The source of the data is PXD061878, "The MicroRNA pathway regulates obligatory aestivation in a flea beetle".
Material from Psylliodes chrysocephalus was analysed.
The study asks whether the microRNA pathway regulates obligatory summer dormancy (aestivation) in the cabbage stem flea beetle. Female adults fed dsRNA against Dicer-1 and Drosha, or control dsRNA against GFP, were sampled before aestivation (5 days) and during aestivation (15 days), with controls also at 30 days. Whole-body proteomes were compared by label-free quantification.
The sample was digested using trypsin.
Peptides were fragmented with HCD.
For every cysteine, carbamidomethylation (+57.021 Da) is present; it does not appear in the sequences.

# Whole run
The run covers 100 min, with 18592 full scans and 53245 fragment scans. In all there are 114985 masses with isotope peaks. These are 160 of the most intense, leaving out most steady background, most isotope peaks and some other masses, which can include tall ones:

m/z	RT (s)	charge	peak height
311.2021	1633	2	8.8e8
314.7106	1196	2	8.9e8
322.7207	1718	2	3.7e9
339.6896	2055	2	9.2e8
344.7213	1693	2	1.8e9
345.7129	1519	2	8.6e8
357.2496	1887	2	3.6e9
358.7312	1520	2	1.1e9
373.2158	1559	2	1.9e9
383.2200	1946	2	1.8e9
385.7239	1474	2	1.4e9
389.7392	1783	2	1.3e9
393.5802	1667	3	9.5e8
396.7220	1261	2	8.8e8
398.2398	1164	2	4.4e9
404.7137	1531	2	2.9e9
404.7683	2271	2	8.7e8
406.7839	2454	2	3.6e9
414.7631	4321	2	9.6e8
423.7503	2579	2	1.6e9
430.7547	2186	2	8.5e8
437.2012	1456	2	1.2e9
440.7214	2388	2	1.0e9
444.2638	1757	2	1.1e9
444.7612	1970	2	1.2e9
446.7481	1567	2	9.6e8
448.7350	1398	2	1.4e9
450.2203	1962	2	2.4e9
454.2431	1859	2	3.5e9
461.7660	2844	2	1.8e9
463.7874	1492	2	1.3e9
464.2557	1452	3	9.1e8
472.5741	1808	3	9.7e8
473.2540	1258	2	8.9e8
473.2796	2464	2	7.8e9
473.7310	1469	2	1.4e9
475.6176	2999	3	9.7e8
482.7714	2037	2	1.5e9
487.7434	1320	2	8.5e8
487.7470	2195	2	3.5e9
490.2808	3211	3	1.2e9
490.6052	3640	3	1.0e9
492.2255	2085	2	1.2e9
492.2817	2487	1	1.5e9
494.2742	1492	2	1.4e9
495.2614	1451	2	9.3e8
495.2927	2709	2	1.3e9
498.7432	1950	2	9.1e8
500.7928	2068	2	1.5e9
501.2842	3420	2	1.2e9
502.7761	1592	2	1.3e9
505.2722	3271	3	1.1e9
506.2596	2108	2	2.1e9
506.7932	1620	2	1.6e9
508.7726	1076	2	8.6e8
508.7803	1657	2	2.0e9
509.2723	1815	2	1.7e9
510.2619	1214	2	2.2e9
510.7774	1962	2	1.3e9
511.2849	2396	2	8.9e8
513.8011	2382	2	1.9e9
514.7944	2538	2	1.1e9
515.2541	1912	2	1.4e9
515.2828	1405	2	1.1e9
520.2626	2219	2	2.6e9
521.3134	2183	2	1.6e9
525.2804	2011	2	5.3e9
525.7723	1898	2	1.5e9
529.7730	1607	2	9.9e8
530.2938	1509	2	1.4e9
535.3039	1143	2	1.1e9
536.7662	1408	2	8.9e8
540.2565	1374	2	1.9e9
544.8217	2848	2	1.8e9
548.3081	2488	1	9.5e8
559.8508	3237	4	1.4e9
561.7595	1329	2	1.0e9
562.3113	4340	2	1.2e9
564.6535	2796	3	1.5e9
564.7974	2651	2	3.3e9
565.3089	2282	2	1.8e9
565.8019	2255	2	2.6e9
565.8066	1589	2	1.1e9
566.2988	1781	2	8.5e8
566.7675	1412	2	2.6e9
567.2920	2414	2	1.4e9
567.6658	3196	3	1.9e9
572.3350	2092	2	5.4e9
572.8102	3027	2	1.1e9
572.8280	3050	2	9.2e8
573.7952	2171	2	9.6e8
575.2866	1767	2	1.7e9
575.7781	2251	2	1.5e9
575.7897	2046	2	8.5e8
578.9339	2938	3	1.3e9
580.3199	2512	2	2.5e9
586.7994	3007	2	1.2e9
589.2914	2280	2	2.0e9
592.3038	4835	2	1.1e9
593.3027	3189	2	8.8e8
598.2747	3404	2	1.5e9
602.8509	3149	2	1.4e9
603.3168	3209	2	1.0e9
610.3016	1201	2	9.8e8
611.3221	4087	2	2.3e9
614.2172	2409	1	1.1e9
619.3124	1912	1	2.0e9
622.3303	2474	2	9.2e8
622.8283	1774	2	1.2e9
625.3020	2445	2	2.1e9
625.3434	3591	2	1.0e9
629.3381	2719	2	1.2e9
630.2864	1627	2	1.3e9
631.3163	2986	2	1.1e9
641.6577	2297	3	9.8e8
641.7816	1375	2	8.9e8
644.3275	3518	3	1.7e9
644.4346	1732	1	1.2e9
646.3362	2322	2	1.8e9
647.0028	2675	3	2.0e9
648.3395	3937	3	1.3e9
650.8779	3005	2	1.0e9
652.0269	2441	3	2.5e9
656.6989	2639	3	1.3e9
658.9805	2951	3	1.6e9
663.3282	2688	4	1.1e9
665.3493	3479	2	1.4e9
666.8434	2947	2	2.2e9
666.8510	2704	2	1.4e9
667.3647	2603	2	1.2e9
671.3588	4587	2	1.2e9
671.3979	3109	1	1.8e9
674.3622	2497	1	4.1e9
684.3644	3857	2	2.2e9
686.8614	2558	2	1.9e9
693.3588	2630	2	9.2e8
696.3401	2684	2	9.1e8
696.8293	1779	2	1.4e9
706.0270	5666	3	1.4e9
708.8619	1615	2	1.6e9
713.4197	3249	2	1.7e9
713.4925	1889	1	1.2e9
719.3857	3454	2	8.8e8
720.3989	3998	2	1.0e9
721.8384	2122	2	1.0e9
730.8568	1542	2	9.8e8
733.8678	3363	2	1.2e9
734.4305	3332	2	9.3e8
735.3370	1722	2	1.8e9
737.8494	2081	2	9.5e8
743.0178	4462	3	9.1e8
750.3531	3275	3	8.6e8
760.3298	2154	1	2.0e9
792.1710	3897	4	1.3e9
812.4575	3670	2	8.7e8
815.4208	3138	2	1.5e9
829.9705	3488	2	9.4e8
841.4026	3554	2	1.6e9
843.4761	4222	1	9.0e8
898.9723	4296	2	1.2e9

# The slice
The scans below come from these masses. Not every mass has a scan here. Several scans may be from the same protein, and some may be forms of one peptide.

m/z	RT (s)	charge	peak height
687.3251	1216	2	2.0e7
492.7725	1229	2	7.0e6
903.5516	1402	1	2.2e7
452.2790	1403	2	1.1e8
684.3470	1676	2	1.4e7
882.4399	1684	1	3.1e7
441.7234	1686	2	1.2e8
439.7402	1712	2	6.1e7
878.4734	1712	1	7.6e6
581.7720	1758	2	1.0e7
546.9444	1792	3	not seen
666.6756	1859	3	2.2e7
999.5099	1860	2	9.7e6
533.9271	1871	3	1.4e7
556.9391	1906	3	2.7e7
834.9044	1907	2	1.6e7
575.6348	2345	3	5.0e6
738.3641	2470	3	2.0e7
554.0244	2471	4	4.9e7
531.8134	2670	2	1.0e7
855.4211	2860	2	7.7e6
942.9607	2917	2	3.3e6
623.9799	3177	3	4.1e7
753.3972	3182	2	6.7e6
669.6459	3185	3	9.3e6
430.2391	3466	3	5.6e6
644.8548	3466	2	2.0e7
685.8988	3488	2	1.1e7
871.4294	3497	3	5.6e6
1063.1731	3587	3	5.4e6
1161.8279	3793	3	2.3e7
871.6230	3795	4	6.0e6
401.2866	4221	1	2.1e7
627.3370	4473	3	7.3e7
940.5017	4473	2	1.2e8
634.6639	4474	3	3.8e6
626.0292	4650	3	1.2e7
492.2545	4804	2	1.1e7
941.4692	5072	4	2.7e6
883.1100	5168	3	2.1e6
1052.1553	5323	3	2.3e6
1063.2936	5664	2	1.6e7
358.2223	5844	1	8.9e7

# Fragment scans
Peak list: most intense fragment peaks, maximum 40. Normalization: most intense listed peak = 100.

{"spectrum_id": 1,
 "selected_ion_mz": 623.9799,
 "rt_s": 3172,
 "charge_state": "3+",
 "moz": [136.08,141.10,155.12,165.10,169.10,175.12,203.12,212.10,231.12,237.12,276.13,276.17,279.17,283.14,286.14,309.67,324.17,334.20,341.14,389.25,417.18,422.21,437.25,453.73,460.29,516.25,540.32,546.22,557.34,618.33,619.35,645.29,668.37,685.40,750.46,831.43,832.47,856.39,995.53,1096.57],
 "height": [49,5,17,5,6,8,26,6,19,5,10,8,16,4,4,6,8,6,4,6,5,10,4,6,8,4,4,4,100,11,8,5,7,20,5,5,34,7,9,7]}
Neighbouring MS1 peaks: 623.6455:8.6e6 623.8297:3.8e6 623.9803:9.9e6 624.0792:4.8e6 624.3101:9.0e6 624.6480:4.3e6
Hits:
#1 VMVDAEQTYFQPAITR as its M+1 isotope	99%
Protein: Proline dehydrogenase (PSYICH_LOCUS14308, A0A9P0D8L2)
Marked peaks: 136.08: imm. Y, 141.10: int(PA-28), 169.10: int(PA), 175.12: y1, 203.12: a2, 231.12: b2, 276.13: int(FQ), 276.17: y2, 279.17: y5^2+, 286.14: int(VDA), 334.20: y6-18^2+, 389.25: y3, 417.18: int(MVDA), 460.29: y4, 516.25: b5, 540.32: y5-17, 557.34: y5, 645.29: b6, 668.37: y6-17, 685.40: y6, 832.47: y7, 856.39: b8-18, 995.53: y8, 1096.57: y9

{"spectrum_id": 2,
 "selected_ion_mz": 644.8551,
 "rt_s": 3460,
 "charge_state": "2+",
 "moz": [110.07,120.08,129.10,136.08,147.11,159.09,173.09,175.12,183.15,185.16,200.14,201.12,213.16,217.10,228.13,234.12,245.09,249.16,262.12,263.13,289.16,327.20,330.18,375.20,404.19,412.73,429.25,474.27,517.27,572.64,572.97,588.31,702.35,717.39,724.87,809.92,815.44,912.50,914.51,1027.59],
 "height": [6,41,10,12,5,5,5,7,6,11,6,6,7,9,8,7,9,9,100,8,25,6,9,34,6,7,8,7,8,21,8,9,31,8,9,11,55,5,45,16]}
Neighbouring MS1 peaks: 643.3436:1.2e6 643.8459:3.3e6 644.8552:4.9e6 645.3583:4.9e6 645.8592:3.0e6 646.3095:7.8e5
Hits:
#1 FNIVLNALDNR	99%
Protein: SUMO-activating enzyme subunit (PSYICH_LOCUS6009, A0A9P0GBM9)
Marked peaks: 120.08: imm. F, 175.12: y1, 185.16: int(IV-28), 200.14: int(NI-28), 213.16: int(IV), 228.13: int(NI), 234.12: a2, 245.09: b2-17, 262.12: b2, 289.16: y2, 327.20: int(NIV), 375.20: b3, 404.19: y3, 474.27: b4, 517.27: y4, 588.31: y5, 702.35: y6, 815.44: y7, 914.51: y8, 1027.59: y9

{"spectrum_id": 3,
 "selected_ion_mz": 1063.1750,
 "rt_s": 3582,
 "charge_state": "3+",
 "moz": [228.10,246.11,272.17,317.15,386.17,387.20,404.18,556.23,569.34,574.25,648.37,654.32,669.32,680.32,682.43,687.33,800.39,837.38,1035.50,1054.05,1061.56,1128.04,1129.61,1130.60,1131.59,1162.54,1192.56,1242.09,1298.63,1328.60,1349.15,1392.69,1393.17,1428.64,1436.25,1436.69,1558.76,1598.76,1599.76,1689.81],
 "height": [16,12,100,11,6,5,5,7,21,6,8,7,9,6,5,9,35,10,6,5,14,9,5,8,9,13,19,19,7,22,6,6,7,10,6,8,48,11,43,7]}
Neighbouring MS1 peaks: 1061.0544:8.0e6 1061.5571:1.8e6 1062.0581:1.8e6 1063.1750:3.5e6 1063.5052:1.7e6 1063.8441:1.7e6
Hits:
#1 SSAASSTLVENAANAVDPPKDPLDTSFDDPR	90%
Protein: Proline dehydrogenase (PSYICH_LOCUS14308, A0A9P0D8L2)
Marked peaks: 228.10: b3-18, 246.11: b3, 272.17: y2, 317.15: b4, 386.17: b5-18, 387.20: y3, 404.18: b5, 574.25: b7-18, 648.37: int(PPKDPL), 687.33: b8-18, 800.39: y14^2+, 837.38: y7, 1035.50: y19^2+, 1128.04: y21^2+, 1162.54: y10, 1192.56: y22^2+, 1242.09: y23^2+, 1298.63: y24^2+, 1349.15: y25^2+, 1392.69: y26^2+, 1599.76: y14

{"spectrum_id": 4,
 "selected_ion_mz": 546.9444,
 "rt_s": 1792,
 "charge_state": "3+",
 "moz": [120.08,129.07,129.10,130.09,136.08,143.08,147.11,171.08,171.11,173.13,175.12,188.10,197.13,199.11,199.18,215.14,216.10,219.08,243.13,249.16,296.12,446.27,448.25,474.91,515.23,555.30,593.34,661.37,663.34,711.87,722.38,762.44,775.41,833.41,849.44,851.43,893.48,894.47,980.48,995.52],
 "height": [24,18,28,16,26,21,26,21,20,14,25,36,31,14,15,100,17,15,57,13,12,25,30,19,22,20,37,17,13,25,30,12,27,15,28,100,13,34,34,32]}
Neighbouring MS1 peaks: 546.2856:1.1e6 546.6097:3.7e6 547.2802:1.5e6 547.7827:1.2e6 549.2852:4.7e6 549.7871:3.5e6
Hits:
#1 NTPSEPVHCIVWAK as its M+1 isotope	70%
Protein: SUMO-activating enzyme subunit (PSYICH_LOCUS6009, A0A9P0GBM9), if the peptide is right
Marked peaks: 129.10: y1-18, 130.09: y1-17, 147.11: y1, 188.10: a2, 216.10: b2, 296.12: b3-17, 474.91: y12^3+, 555.30: y9^2+, 663.34: y11^2+, 711.87: y12^2+, 995.52: y8-17

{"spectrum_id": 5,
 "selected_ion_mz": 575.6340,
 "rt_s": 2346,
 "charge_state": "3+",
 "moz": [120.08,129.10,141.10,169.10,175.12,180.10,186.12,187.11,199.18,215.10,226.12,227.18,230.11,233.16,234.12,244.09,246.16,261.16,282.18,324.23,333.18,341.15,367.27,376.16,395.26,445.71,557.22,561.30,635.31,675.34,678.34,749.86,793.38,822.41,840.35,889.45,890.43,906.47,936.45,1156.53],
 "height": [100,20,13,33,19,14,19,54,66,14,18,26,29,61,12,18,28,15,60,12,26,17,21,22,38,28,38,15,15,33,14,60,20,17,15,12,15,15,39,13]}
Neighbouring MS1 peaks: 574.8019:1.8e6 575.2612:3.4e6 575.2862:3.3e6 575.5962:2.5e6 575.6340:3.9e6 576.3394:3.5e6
Hits:
#1 LITQLSTKEEEMFR	90%
Protein: Proline dehydrogenase (PSYICH_LOCUS14308, A0A9P0D8L2)
Marked peaks: 120.08: imm. F, 175.12: y1, 199.18: a2, 227.18: b2, 635.31: y10^2+, 749.86: y12^2+, 840.35: y6, 1156.53: y9
Likely interfering peptide: DVNFNSLDAR (2+, m/z 575.78): 215.10: b2, 246.16: y2, 561.30: y5, 675.34: y6, 822.41: y7, 936.45: y8

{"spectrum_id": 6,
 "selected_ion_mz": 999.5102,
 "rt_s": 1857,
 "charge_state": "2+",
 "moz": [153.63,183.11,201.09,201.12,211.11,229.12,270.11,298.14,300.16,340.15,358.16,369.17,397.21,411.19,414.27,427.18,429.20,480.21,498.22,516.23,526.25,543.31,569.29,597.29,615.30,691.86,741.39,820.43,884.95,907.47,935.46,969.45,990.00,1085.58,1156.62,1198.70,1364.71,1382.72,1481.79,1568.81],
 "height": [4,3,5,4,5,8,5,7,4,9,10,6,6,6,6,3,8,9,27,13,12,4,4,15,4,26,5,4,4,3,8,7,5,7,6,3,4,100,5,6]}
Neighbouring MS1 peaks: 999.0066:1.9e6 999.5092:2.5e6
Hits:
#1 EVEASVPEAGEEKVEGPLK as its M+1 isotope	99%
Protein: Proline dehydrogenase (PSYICH_LOCUS14308, A0A9P0D8L2)
Marked peaks: 201.09: int(EA), 201.12: a2, 211.11: b2-18, 229.12: b2, 298.14: int(PEA), 300.16: int(VEA), 340.15: b3-18, 358.16: b3, 397.21: int(VPEA), 411.19: b4-18, 414.27: y4, 429.20: b4, 498.22: b5-18, 516.23: b5, 543.31: y5, 597.29: b6-18, 615.30: b6, 691.86: y13^2+, 741.39: y14^2+, 820.43: y16^2+, 884.95: y17^2+, 969.45: b10, 990.00: precursor-18^2+, 1085.58: y10, 1156.62: y11, 1364.71: y13-18, 1382.72: y13, 1481.79: y14, 1568.81: y15

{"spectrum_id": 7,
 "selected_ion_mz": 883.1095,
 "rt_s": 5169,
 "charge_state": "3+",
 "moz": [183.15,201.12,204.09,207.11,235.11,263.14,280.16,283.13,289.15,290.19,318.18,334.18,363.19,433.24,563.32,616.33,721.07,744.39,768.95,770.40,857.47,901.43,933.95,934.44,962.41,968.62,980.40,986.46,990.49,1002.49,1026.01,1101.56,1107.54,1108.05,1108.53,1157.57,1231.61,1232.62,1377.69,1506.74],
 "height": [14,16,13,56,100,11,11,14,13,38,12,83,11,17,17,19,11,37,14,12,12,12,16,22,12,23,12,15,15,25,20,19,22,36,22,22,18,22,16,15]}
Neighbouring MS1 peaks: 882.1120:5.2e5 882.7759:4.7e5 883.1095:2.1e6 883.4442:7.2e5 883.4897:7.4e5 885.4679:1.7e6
Hits:
#1 AYVVYALCSIEYLVTHNMQLMK as its M+1 isotope	99%
Protein: Proline dehydrogenase (PSYICH_LOCUS14308, A0A9P0D8L2)
Marked peaks: 201.12: int(SI), 207.11: a2, 235.11: b2, 263.14: int(YV), 334.18: b3, 433.24: b4, 901.43: y7, 933.95: y15^2+, 934.44: y15^2+ iso1, 990.49: y16^2+, 1002.49: y8, 1026.01: y17^2+, 1101.56: y9, 1107.54: y18^2+, 1108.05: y18^2+ iso1, 1377.69: y11, 1506.74: y12

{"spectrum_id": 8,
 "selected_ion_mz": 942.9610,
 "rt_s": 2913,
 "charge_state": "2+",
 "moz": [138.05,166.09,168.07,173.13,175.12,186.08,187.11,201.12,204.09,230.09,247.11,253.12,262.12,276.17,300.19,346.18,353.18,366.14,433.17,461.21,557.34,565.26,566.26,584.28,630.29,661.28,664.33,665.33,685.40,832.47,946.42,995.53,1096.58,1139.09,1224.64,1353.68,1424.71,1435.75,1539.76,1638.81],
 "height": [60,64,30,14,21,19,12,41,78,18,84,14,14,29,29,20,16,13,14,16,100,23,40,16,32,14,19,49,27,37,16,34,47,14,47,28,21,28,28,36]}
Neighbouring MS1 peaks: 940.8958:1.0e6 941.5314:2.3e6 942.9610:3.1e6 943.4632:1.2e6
Hits:
#1 VM[Oxidation]VDAEQTYFQPAITR	99%
Protein: Proline dehydrogenase (PSYICH_LOCUS14308, A0A9P0D8L2)
Marked peaks: 175.12: y1, 247.11: b2, 276.17: y2, 346.18: b3, 433.17: int(M[Oxidation]VDA), 461.21: b4, 557.34: y5, 661.28: b6, 685.40: y6, 832.47: y7, 995.53: y8, 1096.58: y9, 1224.64: y10, 1353.68: y11, 1424.71: y12, 1539.76: y13, 1638.81: y14

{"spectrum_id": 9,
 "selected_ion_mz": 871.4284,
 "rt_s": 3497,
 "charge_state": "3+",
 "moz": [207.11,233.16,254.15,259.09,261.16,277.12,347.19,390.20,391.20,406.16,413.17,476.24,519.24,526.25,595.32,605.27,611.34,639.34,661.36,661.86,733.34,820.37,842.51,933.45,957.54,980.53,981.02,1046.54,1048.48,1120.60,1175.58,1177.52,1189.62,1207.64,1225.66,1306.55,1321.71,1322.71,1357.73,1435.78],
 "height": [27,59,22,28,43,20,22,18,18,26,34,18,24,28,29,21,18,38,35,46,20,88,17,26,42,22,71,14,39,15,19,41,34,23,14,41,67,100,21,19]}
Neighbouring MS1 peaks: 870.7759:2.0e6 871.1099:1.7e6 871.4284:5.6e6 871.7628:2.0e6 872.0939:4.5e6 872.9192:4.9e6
Hits:
#1 SFGVKPILDYSVEEDISQEEAEK	99%
Protein: Proline dehydrogenase (PSYICH_LOCUS14308, A0A9P0D8L2)
Marked peaks: 207.11: a2, 347.19: y3, 391.20: b4, 476.24: y4, 595.32: b11-18^2+, 605.27: y5, 733.34: y6, 820.37: y7, 842.51: b8, 933.45: y8, 957.54: b9, 1048.48: y9, 1120.60: b10, 1177.52: y10, 1189.62: b11-18, 1207.64: b11

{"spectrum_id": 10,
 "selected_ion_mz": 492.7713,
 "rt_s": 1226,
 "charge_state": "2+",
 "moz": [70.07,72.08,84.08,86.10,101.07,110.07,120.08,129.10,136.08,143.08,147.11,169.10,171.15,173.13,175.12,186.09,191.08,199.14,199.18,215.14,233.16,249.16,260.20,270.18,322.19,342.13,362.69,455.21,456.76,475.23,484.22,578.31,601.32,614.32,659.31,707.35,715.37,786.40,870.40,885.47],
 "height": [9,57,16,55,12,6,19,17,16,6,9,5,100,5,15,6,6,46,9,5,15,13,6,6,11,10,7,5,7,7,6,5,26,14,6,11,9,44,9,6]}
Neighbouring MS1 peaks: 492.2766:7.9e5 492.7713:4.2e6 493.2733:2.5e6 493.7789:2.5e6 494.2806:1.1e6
Hits:
#1 VVANPDELK	99%
Protein: SUMO-activating enzyme subunit (PSYICH_LOCUS6009, A0A9P0GBM9)
Marked peaks: 70.07: imm. P, 72.08: imm. V, 84.08: imm. K-17, 86.10: imm. L/I, 129.10: y1-18, 147.11: y1, 171.15: a2, 186.09: int(AN), 199.14: b2, 260.20: y2, 270.18: b3, 342.13: int(PDE), 455.21: int(PDEL), 601.32: y5, 715.37: y6, 786.40: y7, 885.47: y8

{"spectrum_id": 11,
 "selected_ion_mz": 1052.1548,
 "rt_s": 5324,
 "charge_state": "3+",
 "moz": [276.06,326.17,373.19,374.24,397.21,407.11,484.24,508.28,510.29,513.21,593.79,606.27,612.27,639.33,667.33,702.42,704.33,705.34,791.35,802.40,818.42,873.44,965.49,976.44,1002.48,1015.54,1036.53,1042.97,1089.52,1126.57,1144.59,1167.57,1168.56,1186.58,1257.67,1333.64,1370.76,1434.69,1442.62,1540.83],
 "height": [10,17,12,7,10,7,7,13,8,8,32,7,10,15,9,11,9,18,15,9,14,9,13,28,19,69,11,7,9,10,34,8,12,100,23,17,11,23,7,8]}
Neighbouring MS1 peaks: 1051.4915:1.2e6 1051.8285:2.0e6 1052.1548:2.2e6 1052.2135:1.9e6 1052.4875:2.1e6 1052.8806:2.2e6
Hits:
#1 VICFGQLFAMCDYITFPLGQSGYSSYK as its M+2 isotope	99%
Protein: Proline dehydrogenase (PSYICH_LOCUS14308, A0A9P0D8L2)
Marked peaks: 276.06: int(CD), 373.19: b3, 397.21: y3, 407.11: int(MCD), 484.24: y4, 593.79: y11^2+, 667.33: y12^2+, 704.33: y6, 705.34: b6, 791.35: y7, 818.42: b7, 965.49: b8, 976.44: y9, 1036.53: b9, 1089.52: y10, 1167.57: b10, 1168.56: y11-18, 1186.58: y11, 1333.64: y12, 1434.69: y13, 1442.62: b12

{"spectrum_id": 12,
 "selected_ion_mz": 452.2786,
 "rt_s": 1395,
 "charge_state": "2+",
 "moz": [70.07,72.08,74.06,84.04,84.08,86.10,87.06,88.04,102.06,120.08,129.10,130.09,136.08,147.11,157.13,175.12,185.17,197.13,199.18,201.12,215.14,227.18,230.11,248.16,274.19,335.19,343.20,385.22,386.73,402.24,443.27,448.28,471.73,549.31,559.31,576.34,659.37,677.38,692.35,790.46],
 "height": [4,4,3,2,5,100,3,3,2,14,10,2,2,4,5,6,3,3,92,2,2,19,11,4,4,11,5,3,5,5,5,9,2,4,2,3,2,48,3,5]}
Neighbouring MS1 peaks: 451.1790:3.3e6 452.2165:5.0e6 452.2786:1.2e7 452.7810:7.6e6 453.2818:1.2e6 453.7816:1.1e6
Hits:
#1 LITQLSTK	99%
Protein: Proline dehydrogenase (PSYICH_LOCUS14308, A0A9P0D8L2)
Marked peaks: 74.06: imm. T, 84.04: imm. Q-17, 84.08: imm. K-17, 86.10: imm. L/I, 129.10: y1-18, 130.09: y1-17, 147.11: y1, 197.13: int(IT-18), 199.18: a2, 201.12: int(LS), 215.14: int(IT), 227.18: b2, 230.11: int(TQ), 248.16: y2, 335.19: y3, 343.20: int(ITQ), 386.73: y7-18^2+, 443.27: precursor-18^2+, 448.28: y4, 559.31: y5-17, 576.34: y5, 659.37: y6-18, 677.38: y6, 790.46: y7

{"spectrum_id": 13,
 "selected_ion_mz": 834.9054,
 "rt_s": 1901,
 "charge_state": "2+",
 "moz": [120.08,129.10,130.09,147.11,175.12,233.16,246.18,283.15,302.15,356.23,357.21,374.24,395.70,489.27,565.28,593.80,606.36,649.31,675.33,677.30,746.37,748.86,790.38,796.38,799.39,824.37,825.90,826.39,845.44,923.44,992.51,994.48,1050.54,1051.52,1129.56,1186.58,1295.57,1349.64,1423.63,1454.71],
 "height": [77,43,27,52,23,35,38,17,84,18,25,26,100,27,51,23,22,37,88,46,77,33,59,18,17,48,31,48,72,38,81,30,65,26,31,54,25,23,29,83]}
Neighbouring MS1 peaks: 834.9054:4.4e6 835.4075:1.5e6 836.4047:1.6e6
Hits:
#1 ATFYGHFVAGEDQVK	99%
Protein: Proline dehydrogenase (PSYICH_LOCUS14308, A0A9P0D8L2)
Marked peaks: 120.08: imm. F, 129.10: y1-18, 130.09: y1-17, 147.11: y1, 246.18: y2, 302.15: b3-18, 356.23: y3-18, 357.21: y3-17, 374.24: y3, 489.27: y4, 565.28: y10^2+, 593.80: y11^2+, 649.31: a6, 675.33: y6, 677.30: b6, 746.37: y7, 748.86: y13^2+, 790.38: y14-18^2+, 796.38: a7, 799.39: y14^2+, 824.37: b7, 825.90: precursor-18^2+, 826.39: precursor-17^2+, 845.44: y8, 923.44: b8, 992.51: y9, 994.48: b9, 1129.56: y10, 1186.58: y11, 1295.57: b12, 1349.64: y12, 1423.63: b13

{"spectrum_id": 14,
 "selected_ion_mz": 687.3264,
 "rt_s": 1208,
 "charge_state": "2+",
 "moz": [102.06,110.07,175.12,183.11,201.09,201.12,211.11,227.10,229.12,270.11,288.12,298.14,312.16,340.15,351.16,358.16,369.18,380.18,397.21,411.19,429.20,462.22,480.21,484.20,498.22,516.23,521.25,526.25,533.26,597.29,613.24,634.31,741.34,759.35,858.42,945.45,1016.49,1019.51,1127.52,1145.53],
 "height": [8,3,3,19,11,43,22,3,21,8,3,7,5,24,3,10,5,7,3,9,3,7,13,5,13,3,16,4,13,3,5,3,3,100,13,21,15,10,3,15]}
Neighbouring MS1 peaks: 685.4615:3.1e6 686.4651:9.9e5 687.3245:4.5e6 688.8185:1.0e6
Hits:
#1 EVEASVPEAGEEK	99%
Protein: Proline dehydrogenase (PSYICH_LOCUS14308, A0A9P0D8L2)
Marked peaks: 102.06: a1, 201.09: int(EA), 201.12: a2, 211.11: b2-18, 227.10: int(PE), 229.12: b2, 270.11: int(EAS-18), 288.12: int(EAS), 298.14: int(PEA), 340.15: b3-18, 358.16: b3, 380.18: y7^2+, 397.21: int(VPEA), 411.19: b4-18, 429.20: b4, 462.22: y4, 484.20: int(PEAGE), 498.22: b5-18, 516.23: b5, 533.26: y5, 597.29: b6-18, 613.24: int(PEAGEE), 741.34: y7-18, 759.35: y7, 858.42: y8, 945.45: y9, 1016.49: y10, 1127.52: y11-18, 1145.53: y11

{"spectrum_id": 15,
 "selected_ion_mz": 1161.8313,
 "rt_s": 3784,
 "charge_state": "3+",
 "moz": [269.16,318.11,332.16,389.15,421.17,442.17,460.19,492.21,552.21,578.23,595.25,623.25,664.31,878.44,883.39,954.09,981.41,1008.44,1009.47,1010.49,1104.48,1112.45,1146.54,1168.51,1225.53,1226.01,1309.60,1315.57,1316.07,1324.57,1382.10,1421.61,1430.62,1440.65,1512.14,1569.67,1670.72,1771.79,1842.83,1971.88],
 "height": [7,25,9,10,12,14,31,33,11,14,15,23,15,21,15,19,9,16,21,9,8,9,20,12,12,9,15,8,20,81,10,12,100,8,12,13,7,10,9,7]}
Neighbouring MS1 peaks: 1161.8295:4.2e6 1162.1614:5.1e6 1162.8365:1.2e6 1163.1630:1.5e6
Hits:
#1 AAAMDYPDPTNSNYEATTEMYHMTLSECLR as its M+1 isotope	99%
Protein: Proline dehydrogenase (PSYICH_LOCUS14308, A0A9P0D8L2)
Marked peaks: 318.11: int(AMD), 389.15: int(AAMD), 442.17: b5-18, 460.19: b5, 595.25: a6, 623.25: b6, 664.31: y5, 878.44: y7, 1009.47: y8, 1146.54: y9, 1168.51: y19^2+, 1225.53: y20^2+, 1309.60: y10, 1315.57: y22-18^2+, 1316.07: y22-17^2+, 1324.57: y22^2+, 1382.10: y23^2+, 1421.61: y24-18^2+, 1430.62: y24^2+, 1440.65: y11, 1512.14: y25^2+, 1670.72: y13, 1771.79: y14, 1842.83: y15, 1971.88: y16

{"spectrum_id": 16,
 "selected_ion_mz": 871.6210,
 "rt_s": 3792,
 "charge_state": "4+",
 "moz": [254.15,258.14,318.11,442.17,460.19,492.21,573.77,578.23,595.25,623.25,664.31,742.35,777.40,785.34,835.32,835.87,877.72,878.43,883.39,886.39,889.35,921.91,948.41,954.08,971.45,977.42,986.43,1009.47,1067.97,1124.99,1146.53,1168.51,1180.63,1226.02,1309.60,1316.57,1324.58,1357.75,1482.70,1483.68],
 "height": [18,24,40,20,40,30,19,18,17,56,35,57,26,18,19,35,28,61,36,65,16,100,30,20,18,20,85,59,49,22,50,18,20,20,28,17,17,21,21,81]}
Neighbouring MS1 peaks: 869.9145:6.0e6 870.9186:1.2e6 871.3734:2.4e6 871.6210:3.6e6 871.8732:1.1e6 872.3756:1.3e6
Hits:
#1 AAAMDYPDPTNSNYEATTEMYHMTLSECLR as its M+1 isotope	90%
#2 AAAMDYPDPTN[Deamidated]SNYEATTEMYHMTLSECLR	10%
Protein: Proline dehydrogenase (PSYICH_LOCUS14308, A0A9P0D8L2)
Marked peaks (first sequence): 318.11: int(AMD), 442.17: b5-18, 460.19: b5, 573.77: y9^2+, 623.25: b6, 664.31: y5, 777.40: y6, 785.34: y12^2+, 835.32: b8, 835.87: y13^2+, 878.43: y7, 883.39: y22^3+, 886.39: y14^2+, 921.91: y15^2+, 954.08: y24^3+, 977.42: y16-18^2+, 986.43: y16^2+, 1009.47: y8, 1067.97: y17^2+, 1124.99: y18^2+, 1146.53: y9, 1168.51: y19^2+, 1309.60: y10, 1324.58: y22^2+

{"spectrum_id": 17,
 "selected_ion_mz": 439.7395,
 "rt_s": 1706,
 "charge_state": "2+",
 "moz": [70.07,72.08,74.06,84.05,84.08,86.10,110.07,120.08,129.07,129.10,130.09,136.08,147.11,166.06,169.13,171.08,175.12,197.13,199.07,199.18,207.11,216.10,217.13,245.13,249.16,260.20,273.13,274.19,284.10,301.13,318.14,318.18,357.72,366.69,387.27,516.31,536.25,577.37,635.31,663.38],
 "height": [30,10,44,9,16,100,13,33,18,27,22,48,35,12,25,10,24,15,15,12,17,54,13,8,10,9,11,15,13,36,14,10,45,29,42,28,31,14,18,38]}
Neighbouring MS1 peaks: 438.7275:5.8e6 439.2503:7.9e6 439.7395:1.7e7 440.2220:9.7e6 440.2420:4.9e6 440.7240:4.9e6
Hits:
#1 TNFELVR	99%
Protein: Proline dehydrogenase (PSYICH_LOCUS14308, A0A9P0D8L2)
Marked peaks: 72.08: imm. V, 74.06: a1, 84.05: imm. E-18, 86.10: imm. L/I, 120.08: imm. F, 175.12: y1, 199.07: b2-17, 216.10: b2, 274.19: y2, 387.27: y3, 516.31: y4, 663.38: y5

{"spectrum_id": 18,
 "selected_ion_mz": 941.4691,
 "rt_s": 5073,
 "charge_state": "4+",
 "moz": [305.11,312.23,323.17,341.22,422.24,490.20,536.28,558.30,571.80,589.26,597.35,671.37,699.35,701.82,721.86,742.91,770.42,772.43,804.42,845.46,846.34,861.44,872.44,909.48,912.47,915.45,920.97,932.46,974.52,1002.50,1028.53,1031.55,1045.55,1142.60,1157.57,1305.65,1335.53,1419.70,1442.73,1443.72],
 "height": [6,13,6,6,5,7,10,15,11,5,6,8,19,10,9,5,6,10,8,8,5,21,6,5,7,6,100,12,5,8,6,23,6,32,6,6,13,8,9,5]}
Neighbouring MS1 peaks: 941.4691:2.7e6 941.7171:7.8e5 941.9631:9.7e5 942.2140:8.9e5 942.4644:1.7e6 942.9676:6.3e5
Hits:
#1 VVLPGMSACIECTLDLYPPQVNYPLCTIANTPR	99%
Protein: NEDD8-activating enzyme E1 catalytic subunit (PSYICH_LOCUS7279, A0A9P0CU46)
Marked peaks: 312.23: b3, 323.17: int(PPQ), 422.24: int(PPQV), 490.20: int(CTLD), 536.28: int(PPQVN), 558.30: y5, 571.80: y10^2+, 597.35: b6, 699.35: int(PPQVNY), 772.43: y7, 872.44: y15^2+, 912.47: y16-17^2+, 920.97: y16^2+, 932.46: y8, 1002.50: y17^2+, 1028.53: b10, 1045.55: y9, 1142.60: y10, 1157.57: b11, 1305.65: y11, 1419.70: y12

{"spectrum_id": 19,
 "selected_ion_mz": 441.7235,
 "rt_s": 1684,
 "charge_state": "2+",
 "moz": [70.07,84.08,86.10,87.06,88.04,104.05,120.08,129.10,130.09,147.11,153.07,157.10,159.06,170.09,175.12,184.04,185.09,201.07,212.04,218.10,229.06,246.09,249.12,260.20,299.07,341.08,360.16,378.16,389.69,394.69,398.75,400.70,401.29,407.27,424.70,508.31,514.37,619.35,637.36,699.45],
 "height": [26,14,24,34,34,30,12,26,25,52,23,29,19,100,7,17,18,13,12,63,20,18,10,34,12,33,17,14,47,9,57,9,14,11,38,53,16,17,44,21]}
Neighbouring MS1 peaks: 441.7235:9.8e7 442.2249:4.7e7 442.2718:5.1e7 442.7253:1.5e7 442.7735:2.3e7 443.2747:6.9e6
Hits:
#1 NMETFIK	99%
Protein: Proline dehydrogenase (PSYICH_LOCUS14308, A0A9P0D8L2)
Marked peaks: 84.08: imm. K-17, 86.10: imm. L/I, 87.06: a1, 104.05: imm. M, 120.08: imm. F, 129.10: y1-18, 130.09: y1-17, 147.11: y1, 218.10: a2, 229.06: b2-17, 246.09: b2, 249.12: int(TF), 260.20: y2, 360.16: int(ETF-18), 378.16: int(ETF), 407.27: y3, 508.31: y4, 619.35: y5-18, 637.36: y5

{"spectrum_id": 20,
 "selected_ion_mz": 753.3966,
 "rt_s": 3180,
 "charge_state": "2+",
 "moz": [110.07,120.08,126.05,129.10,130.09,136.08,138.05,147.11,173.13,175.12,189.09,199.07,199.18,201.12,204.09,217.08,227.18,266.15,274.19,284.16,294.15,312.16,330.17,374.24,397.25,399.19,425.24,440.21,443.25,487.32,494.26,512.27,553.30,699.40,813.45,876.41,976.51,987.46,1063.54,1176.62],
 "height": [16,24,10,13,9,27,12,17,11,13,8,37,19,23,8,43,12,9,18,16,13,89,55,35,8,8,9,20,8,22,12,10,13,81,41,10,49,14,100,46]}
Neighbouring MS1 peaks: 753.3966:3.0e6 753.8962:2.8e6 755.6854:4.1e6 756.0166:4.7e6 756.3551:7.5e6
Hits:
#1 ESILSYNPDINIK	99%
Protein: SUMO-activating enzyme subunit (PSYICH_LOCUS6009, A0A9P0GBM9)
Marked peaks: 129.10: y1-18, 130.09: y1-17, 136.08: imm. Y, 147.11: y1, 173.13: int(SI-28), 189.09: a2, 199.07: b2-18, 199.18: int(IL-28), 201.12: int(SI), 217.08: b2, 227.18: int(IL), 312.16: b3-18, 330.17: b3, 374.24: y3, 425.24: b4-18, 440.21: int(NPDI), 443.25: b4, 487.32: y4, 512.27: b5-18, 553.30: int(PDINI), 699.40: y6, 813.45: y7, 976.51: y8, 1063.54: y9, 1176.62: y10

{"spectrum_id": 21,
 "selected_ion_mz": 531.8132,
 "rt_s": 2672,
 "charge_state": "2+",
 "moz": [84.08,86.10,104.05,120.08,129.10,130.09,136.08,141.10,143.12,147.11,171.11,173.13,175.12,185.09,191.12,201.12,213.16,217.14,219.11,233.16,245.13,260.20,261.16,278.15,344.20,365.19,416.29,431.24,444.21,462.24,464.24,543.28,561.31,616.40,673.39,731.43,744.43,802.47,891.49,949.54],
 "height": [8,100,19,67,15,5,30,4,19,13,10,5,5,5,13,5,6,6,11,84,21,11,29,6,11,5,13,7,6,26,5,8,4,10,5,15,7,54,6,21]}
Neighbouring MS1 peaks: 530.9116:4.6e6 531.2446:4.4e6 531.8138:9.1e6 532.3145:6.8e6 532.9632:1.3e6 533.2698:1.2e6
Hits:
#1 IFADTVGVLK	99%
Protein: SUMO-activating enzyme subunit (PSYICH_LOCUS6009, A0A9P0GBM9)
Marked peaks: 84.08: imm. K-17, 86.10: imm. L/I, 120.08: imm. F, 129.10: y1-18, 130.09: y1-17, 147.11: y1, 173.13: int(TV-28), 191.12: int(FA-28), 201.12: int(TV), 213.16: int(VL), 219.11: int(FA), 233.16: a2, 260.20: y2, 261.16: b2, 416.29: y4, 616.40: y6, 731.43: y7, 802.47: y8, 949.54: y9

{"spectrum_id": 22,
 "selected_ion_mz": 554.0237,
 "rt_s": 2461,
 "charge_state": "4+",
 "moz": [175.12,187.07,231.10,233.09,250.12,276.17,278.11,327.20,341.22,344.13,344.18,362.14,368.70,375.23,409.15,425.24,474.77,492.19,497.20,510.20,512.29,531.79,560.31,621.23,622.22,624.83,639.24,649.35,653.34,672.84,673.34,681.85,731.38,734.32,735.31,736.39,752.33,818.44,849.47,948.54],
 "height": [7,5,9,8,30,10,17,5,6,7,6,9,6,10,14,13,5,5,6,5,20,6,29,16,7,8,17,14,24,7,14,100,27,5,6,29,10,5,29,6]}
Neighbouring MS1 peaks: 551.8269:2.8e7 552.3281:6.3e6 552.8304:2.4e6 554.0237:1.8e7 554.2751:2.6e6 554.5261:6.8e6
Hits:
#1 NYMTEIVGGEGNVLSHHVTR	99%
Protein: Proline dehydrogenase (PSYICH_LOCUS14308, A0A9P0D8L2)
Marked peaks: 175.12: y1, 187.07: int(GE), 231.10: int(TE), 233.09: int(MT), 250.12: a2, 276.17: y2, 278.11: b2, 327.20: int(NVL), 344.13: int(MTE-18), 344.18: int(TEI), 362.14: int(MTE), 368.70: y6^2+, 375.23: y3, 409.15: b3, 425.24: y7^2+, 474.77: y8^2+, 492.19: b4-18, 510.20: b4, 512.29: y4, 531.79: y9^2+, 560.31: y10^2+, 621.23: b5-18, 622.22: b5-17, 624.83: y11^2+, 639.24: b5, 649.35: y5, 653.34: y12^2+, 672.84: y13-18^2+, 673.34: y13-17^2+, 681.85: y13^2+, 731.38: y14^2+, 734.32: b6-18, 735.31: b6-17, 736.39: y6, 752.33: b6, 849.47: y7, 948.54: y8

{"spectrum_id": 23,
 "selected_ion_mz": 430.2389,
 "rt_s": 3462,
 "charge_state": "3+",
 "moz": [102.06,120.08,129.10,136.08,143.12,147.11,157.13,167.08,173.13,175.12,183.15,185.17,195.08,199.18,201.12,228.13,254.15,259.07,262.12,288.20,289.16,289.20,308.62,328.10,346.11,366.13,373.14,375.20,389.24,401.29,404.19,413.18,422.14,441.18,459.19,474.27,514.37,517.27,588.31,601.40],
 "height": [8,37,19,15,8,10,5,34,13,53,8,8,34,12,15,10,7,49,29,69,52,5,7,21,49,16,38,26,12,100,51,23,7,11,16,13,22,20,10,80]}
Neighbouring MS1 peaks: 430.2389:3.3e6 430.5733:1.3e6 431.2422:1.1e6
Same neutral mass as scan 2, in a different charge state and at about the same time. The peaks in common include scan 2's b2, b3, b4, y1, y2, y3, y4 and y5.
Hits:
#1 FNIVLNALDNR	99%
Protein: SUMO-activating enzyme subunit (PSYICH_LOCUS6009, A0A9P0GBM9)
Marked peaks: 120.08: imm. F, 175.12: y1, 262.12: b2, 289.16: y2, 375.20: b3, 404.19: y3, 474.27: b4, 517.27: y4, 588.31: y5

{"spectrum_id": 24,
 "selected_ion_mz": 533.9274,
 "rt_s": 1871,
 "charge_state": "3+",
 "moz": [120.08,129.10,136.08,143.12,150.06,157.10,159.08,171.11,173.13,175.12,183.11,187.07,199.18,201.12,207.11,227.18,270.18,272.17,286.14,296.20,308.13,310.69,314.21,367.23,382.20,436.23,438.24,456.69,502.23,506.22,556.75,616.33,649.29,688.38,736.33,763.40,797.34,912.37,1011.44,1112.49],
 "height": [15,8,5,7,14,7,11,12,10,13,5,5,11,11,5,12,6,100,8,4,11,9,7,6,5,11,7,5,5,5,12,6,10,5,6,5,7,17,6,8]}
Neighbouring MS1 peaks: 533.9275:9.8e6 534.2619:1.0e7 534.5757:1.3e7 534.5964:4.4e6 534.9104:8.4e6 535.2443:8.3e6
Hits:
#1 PPKDPLDTSFDDPR	99%
Protein: Proline dehydrogenase (PSYICH_LOCUS14308, A0A9P0D8L2)
Marked peaks: 120.08: imm. F, 175.12: y1, 272.17: y2, 382.20: b7^2+, 438.24: b4, 502.23: y4, 736.33: y6, 763.40: b7

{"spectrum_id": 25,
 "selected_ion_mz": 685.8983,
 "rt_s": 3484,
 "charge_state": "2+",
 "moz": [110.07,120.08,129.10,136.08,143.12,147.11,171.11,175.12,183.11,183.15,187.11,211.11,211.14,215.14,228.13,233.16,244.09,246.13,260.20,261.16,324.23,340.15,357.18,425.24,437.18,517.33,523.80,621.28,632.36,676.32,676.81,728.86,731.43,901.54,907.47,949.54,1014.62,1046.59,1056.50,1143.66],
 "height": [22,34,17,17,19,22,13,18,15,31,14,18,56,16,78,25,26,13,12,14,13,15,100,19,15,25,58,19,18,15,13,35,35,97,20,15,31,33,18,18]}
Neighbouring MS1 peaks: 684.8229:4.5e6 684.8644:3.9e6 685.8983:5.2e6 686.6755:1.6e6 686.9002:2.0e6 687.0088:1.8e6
Hits:
#1 LNEIGIVDGSILK	99%
Protein: SUMO-activating enzyme subunit (PSYICH_LOCUS6009, A0A9P0GBM9)
Marked peaks: 129.10: y1-18, 143.12: int(IG-28), 147.11: y1, 171.11: int(IG), 211.11: b2-17, 228.13: b2, 244.09: int(NE), 260.20: y2, 340.15: b3-17, 357.18: b3, 517.33: y5, 632.36: y6, 731.43: y7, 901.54: y9, 1014.62: y10, 1143.66: y11

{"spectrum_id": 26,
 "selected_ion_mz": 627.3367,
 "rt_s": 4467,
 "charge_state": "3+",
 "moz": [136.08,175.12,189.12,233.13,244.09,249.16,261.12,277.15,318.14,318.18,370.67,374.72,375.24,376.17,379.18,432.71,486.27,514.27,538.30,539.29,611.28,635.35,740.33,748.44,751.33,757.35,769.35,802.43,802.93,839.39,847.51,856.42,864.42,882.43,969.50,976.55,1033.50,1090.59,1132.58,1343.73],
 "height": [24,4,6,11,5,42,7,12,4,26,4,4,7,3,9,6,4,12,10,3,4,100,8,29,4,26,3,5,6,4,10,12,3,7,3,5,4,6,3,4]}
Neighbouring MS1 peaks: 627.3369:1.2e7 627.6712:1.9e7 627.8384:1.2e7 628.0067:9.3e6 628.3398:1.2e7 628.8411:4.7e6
Hits:
#1 YIPYGPVNEVLPYLSR	99%
Protein: Proline dehydrogenase (PSYICH_LOCUS14308, A0A9P0D8L2)
Marked peaks: 136.08: imm. Y, 175.12: y1, 233.13: int(PY-28), 244.09: int(NE), 249.16: a2, 261.12: int(PY), 277.15: b2, 318.14: int(PYG), 318.18: y5^2+, 374.72: y6^2+, 375.24: y3, 514.27: int(PYGPV), 538.30: y4, 635.35: y5, 748.44: y6, 802.43: y14^2+, 802.93: y14^2+ iso1, 847.51: y7, 976.55: y8, 1033.50: b9, 1090.59: y9, 1132.58: b10, 1343.73: y12

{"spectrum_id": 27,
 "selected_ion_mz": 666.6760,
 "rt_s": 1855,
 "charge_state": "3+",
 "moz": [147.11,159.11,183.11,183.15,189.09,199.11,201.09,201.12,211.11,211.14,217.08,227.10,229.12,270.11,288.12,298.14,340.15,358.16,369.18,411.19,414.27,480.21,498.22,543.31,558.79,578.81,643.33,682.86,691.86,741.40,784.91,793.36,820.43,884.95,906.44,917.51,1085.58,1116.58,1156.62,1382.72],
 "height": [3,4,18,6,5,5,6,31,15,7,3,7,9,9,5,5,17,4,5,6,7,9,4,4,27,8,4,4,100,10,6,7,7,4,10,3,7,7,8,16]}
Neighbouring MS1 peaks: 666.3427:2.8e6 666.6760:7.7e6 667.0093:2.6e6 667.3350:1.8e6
Hits:
#1 EVEASVPEAGEEKVEGPLK as its M+1 isotope	99%
Protein: Proline dehydrogenase (PSYICH_LOCUS14308, A0A9P0D8L2)
Marked peaks: 147.11: y1, 183.15: int(PL-28), 199.11: int(PE-28), 201.12: a2, 211.11: b2-18, 211.14: int(PL), 227.10: int(PE), 229.12: b2, 270.11: int(EAS-18), 288.12: int(EAS), 298.14: int(PEA), 340.15: b3-18, 358.16: b3, 411.19: b4-18, 414.27: y4, 498.22: b5-18, 578.81: y11^2+, 643.33: y12^2+, 682.86: y13-18^2+, 691.86: y13^2+, 741.40: y14^2+, 784.91: y15^2+, 820.43: y16^2+, 884.95: y17^2+, 1085.58: y10, 1156.62: y11, 1382.72: y13

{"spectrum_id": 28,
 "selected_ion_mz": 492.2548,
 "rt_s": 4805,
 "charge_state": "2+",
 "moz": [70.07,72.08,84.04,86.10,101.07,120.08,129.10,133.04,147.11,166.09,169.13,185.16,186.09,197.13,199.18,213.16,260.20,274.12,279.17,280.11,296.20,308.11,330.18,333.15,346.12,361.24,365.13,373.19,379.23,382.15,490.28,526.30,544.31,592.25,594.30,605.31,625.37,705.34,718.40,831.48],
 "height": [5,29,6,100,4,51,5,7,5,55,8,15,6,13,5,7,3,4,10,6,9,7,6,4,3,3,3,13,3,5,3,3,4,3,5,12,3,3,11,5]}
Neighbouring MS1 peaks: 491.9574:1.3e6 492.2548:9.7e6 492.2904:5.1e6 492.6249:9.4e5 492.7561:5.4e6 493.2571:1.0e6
Hits:
#1 VICFGQLF	90%
Protein: Proline dehydrogenase (PSYICH_LOCUS14308, A0A9P0D8L2)
Marked peaks: 72.08: imm. V, 84.04: imm. Q-17, 86.10: imm. L/I, 101.07: imm. Q, 120.08: imm. F, 133.04: imm. C(cam), 166.09: y1, 185.16: a2, 186.09: int(GQ), 213.16: b2, 274.12: int(IC), 279.17: y2, 280.11: int(CF-28), 308.11: int(CF), 333.15: int(FGQ), 365.13: int(CFG), 373.19: b3, 705.34: b6

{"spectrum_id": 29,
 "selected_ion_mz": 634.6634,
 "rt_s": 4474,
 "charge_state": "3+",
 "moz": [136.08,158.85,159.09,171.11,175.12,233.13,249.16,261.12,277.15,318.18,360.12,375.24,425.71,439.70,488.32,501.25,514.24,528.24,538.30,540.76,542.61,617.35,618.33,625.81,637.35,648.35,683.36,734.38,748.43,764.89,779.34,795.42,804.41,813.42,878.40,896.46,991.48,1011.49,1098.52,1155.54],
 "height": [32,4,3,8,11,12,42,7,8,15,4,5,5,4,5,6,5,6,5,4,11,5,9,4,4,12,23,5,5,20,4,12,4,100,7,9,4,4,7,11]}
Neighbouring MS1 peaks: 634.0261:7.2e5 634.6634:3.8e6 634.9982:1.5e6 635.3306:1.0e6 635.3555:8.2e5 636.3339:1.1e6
Relative to scan 26, the neutral mass is about 21.98 Da heavier. Shared peaks include scan 26's b2, y1, y3, y4, y5^2+ and y6. Shifted by that mass, divided by the ion's charge: scan 26's y14^2+ to 813.42.
Hits:
#1 YIPYGPVNEVLPYLSR plus a sodium ion in place of a proton (+21.982 Da), site not determined	90%
Protein: Proline dehydrogenase (PSYICH_LOCUS14308, A0A9P0D8L2)
Marked peaks: 136.08: imm. Y, 175.12: y1, 233.13: int(PY-28), 249.16: a2, 261.12: int(PY), 277.15: b2, 318.18: y5^2+, 375.24: y3, 538.30: y4, 542.61: y14^3+, 618.33: y5-17, 683.36: y12^2+, 748.43: y6, 764.89: y13^2+, 804.41: y14-18^2+, 813.42: y14^2+

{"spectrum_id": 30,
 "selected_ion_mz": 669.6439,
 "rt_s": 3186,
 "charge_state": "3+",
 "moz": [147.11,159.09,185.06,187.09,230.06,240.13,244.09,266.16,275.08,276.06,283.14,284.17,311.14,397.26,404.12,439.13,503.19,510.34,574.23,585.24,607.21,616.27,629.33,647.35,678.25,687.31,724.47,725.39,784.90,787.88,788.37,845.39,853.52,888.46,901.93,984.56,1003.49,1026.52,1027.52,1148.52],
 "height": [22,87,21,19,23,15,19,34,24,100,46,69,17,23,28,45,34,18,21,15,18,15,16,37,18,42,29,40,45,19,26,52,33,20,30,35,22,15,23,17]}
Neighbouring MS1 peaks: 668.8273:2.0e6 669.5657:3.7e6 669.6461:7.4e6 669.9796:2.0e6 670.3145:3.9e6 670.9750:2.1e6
Hits:
#1 AYHDSITSQ[Deamidated]DYGLNFFK	65%
#2 AYHDSITSQDYGLNFFK as its M+1 isotope	25%
Protein: SUMO-activating enzyme subunit (PSYICH_LOCUS6009, A0A9P0GBM9)
Marked peaks (first sequence): 147.11: y1, 574.23: b5, 687.31: b6, 725.39: y6, 788.37: b7, 888.46: y7, 1003.49: y8

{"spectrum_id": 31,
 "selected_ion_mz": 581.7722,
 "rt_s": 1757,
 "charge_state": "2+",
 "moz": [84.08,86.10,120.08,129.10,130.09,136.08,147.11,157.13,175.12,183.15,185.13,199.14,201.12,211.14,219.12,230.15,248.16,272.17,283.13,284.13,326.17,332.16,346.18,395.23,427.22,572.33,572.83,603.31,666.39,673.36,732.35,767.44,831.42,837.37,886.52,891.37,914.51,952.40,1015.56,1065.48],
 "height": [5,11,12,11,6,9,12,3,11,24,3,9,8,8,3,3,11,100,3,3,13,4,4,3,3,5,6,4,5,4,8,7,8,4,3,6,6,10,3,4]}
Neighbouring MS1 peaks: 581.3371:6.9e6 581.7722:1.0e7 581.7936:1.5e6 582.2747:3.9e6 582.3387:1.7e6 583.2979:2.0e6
Compared with scan 24, this peptide measures about 437.23 Da lighter. Shared peaks include scan 24's y1 and y2. Moved by the same mass: scan 24's b7 to 326.17 (b3 here).
Hits:
#1 PLDTSFDDPR	99%
Protein: Proline dehydrogenase (PSYICH_LOCUS14308, A0A9P0D8L2)
Marked peaks: 86.10: imm. L/I, 120.08: imm. F, 175.12: y1, 183.15: a2, 211.14: b2, 272.17: y2, 326.17: b3, 427.22: b4, 837.37: y7, 891.37: b8, 952.40: y8, 1065.48: y9

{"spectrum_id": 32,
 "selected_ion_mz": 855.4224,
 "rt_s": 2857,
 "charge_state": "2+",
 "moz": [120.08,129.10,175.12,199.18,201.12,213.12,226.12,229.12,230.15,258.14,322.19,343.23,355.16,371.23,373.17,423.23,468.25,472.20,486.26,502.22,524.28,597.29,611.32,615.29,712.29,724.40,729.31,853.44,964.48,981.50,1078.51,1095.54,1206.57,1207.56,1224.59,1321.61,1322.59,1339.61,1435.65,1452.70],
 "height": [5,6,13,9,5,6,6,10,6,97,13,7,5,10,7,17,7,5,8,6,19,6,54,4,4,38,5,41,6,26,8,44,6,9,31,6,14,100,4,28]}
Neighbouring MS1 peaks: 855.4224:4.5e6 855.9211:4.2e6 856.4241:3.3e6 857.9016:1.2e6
Hits:
#1 SGIIDENQELSTTFR	99%
Protein: Proline dehydrogenase (PSYICH_LOCUS14308, A0A9P0D8L2)
Marked peaks: 120.08: imm. F, 175.12: y1, 201.12: int(LS), 229.12: int(ID), 230.15: a3, 258.14: b3, 322.19: y2, 343.23: a4, 371.23: b4, 423.23: y3, 468.25: b5-18, 472.20: int(IDEN), 486.26: b5, 524.28: y4, 597.29: b6-18, 611.32: y5, 615.29: b6, 724.40: y6, 853.44: y7, 964.48: y8-17, 981.50: y8, 1078.51: y9-17, 1095.54: y9, 1206.57: y10-18, 1207.56: y10-17, 1224.59: y10, 1321.61: y11-18, 1322.59: y11-17, 1339.61: y11, 1452.70: y12

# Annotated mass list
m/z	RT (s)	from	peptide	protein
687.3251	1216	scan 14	EVEASVPEAGEEK	Proline dehydrogenase (A0A9P0D8L2)
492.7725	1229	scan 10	VVANPDELK	SUMO-activating enzyme subunit (A0A9P0GBM9)
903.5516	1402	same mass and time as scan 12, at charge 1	LITQLSTK	Proline dehydrogenase (A0A9P0D8L2)
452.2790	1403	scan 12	LITQLSTK	Proline dehydrogenase (A0A9P0D8L2)
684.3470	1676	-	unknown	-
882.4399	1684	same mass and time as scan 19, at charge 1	NMETFIK	Proline dehydrogenase (A0A9P0D8L2)
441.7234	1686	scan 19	NMETFIK	Proline dehydrogenase (A0A9P0D8L2)
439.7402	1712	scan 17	TNFELVR	Proline dehydrogenase (A0A9P0D8L2)
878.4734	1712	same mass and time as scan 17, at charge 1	TNFELVR	Proline dehydrogenase (A0A9P0D8L2)
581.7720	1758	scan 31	PLDTSFDDPR	Proline dehydrogenase (A0A9P0D8L2)
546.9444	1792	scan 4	NTPSEPVHCIVWAK as its M+1 isotope (uncertain)	SUMO-activating enzyme subunit (A0A9P0GBM9), if the peptide is right
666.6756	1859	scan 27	EVEASVPEAGEEKVEGPLK as its M+1 isotope	Proline dehydrogenase (A0A9P0D8L2)
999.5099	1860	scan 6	EVEASVPEAGEEKVEGPLK as its M+1 isotope	Proline dehydrogenase (A0A9P0D8L2)
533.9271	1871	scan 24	PPKDPLDTSFDDPR	Proline dehydrogenase (A0A9P0D8L2)
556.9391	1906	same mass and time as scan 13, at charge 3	ATFYGHFVAGEDQVK	Proline dehydrogenase (A0A9P0D8L2)
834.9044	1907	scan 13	ATFYGHFVAGEDQVK	Proline dehydrogenase (A0A9P0D8L2)
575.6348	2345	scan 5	LITQLSTKEEEMFR	Proline dehydrogenase (A0A9P0D8L2)
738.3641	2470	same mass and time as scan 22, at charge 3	NYMTEIVGGEGNVLSHHVTR	Proline dehydrogenase (A0A9P0D8L2)
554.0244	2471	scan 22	NYMTEIVGGEGNVLSHHVTR	Proline dehydrogenase (A0A9P0D8L2)
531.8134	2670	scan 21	IFADTVGVLK	SUMO-activating enzyme subunit (A0A9P0GBM9)
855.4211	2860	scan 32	SGIIDENQELSTTFR	Proline dehydrogenase (A0A9P0D8L2)
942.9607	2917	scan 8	VM[Oxidation]VDAEQTYFQPAITR	Proline dehydrogenase (A0A9P0D8L2)
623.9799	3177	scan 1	VMVDAEQTYFQPAITR as its M+1 isotope	Proline dehydrogenase (A0A9P0D8L2)
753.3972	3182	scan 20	ESILSYNPDINIK	SUMO-activating enzyme subunit (A0A9P0GBM9)
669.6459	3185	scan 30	AYHDSITSQ[Deamidated]DYGLNFFK (uncertain)	SUMO-activating enzyme subunit (A0A9P0GBM9)
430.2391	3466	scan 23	FNIVLNALDNR	SUMO-activating enzyme subunit (A0A9P0GBM9)
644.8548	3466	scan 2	FNIVLNALDNR	SUMO-activating enzyme subunit (A0A9P0GBM9)
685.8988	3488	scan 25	LNEIGIVDGSILK	SUMO-activating enzyme subunit (A0A9P0GBM9)
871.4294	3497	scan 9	SFGVKPILDYSVEEDISQEEAEK	Proline dehydrogenase (A0A9P0D8L2)
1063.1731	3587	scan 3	SSAASSTLVENAANAVDPPKDPLDTSFDDPR	Proline dehydrogenase (A0A9P0D8L2)
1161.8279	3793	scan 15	AAAMDYPDPTNSNYEATTEMYHMTLSECLR as its M+1 isotope	Proline dehydrogenase (A0A9P0D8L2)
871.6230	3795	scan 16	AAAMDYPDPTNSNYEATTEMYHMTLSECLR as its M+1 isotope	Proline dehydrogenase (A0A9P0D8L2)
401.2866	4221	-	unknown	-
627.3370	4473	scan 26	YIPYGPVNEVLPYLSR	Proline dehydrogenase (A0A9P0D8L2)
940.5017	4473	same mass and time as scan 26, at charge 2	YIPYGPVNEVLPYLSR	Proline dehydrogenase (A0A9P0D8L2)
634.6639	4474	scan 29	YIPYGPVNEVLPYLSR with a sodium ion in place of a proton (+21.982 Da) (unlocalised)	Proline dehydrogenase (A0A9P0D8L2)
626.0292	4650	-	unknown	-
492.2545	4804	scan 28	VICFGQLF	Proline dehydrogenase (A0A9P0D8L2)
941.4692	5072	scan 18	VVLPGMSACIECTLDLYPPQVNYPLCTIANTPR	NEDD8-activating enzyme E1 catalytic subunit (A0A9P0CU46)
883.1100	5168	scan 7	AYVVYALCSIEYLVTHNMQLMK as its M+1 isotope	Proline dehydrogenase (A0A9P0D8L2)
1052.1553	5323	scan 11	VICFGQLFAMCDYITFPLGQSGYSSYK as its M+2 isotope	Proline dehydrogenase (A0A9P0D8L2)
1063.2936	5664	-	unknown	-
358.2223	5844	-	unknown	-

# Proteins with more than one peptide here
- Scans 1, 3, 5, 6, 7, 8, 9, 11, 12, 13, 14, 15, 16, 17, 19, 22, 24, 26, 27, 28, 29, 31 and 32: 19 peptides of Proline dehydrogenase (PSYICH_LOCUS14308, A0A9P0D8L2). These scans cover residues 42-72, 79-107, 124-138, 148-170, 172-190, 222-228, 275-294, 331-345, 357-370, 390-405, 467-496 and 540-582 of its 625 residues.
- Scans 2, 10, 20, 21, 23, 25 and 30: 6 peptides of SUMO-activating enzyme subunit (PSYICH_LOCUS6009, A0A9P0GBM9). These scans cover residues 72-101, 103-113, 306-315, 488-500 and 529-537 of its 599 residues. Scan 4 may belong here too.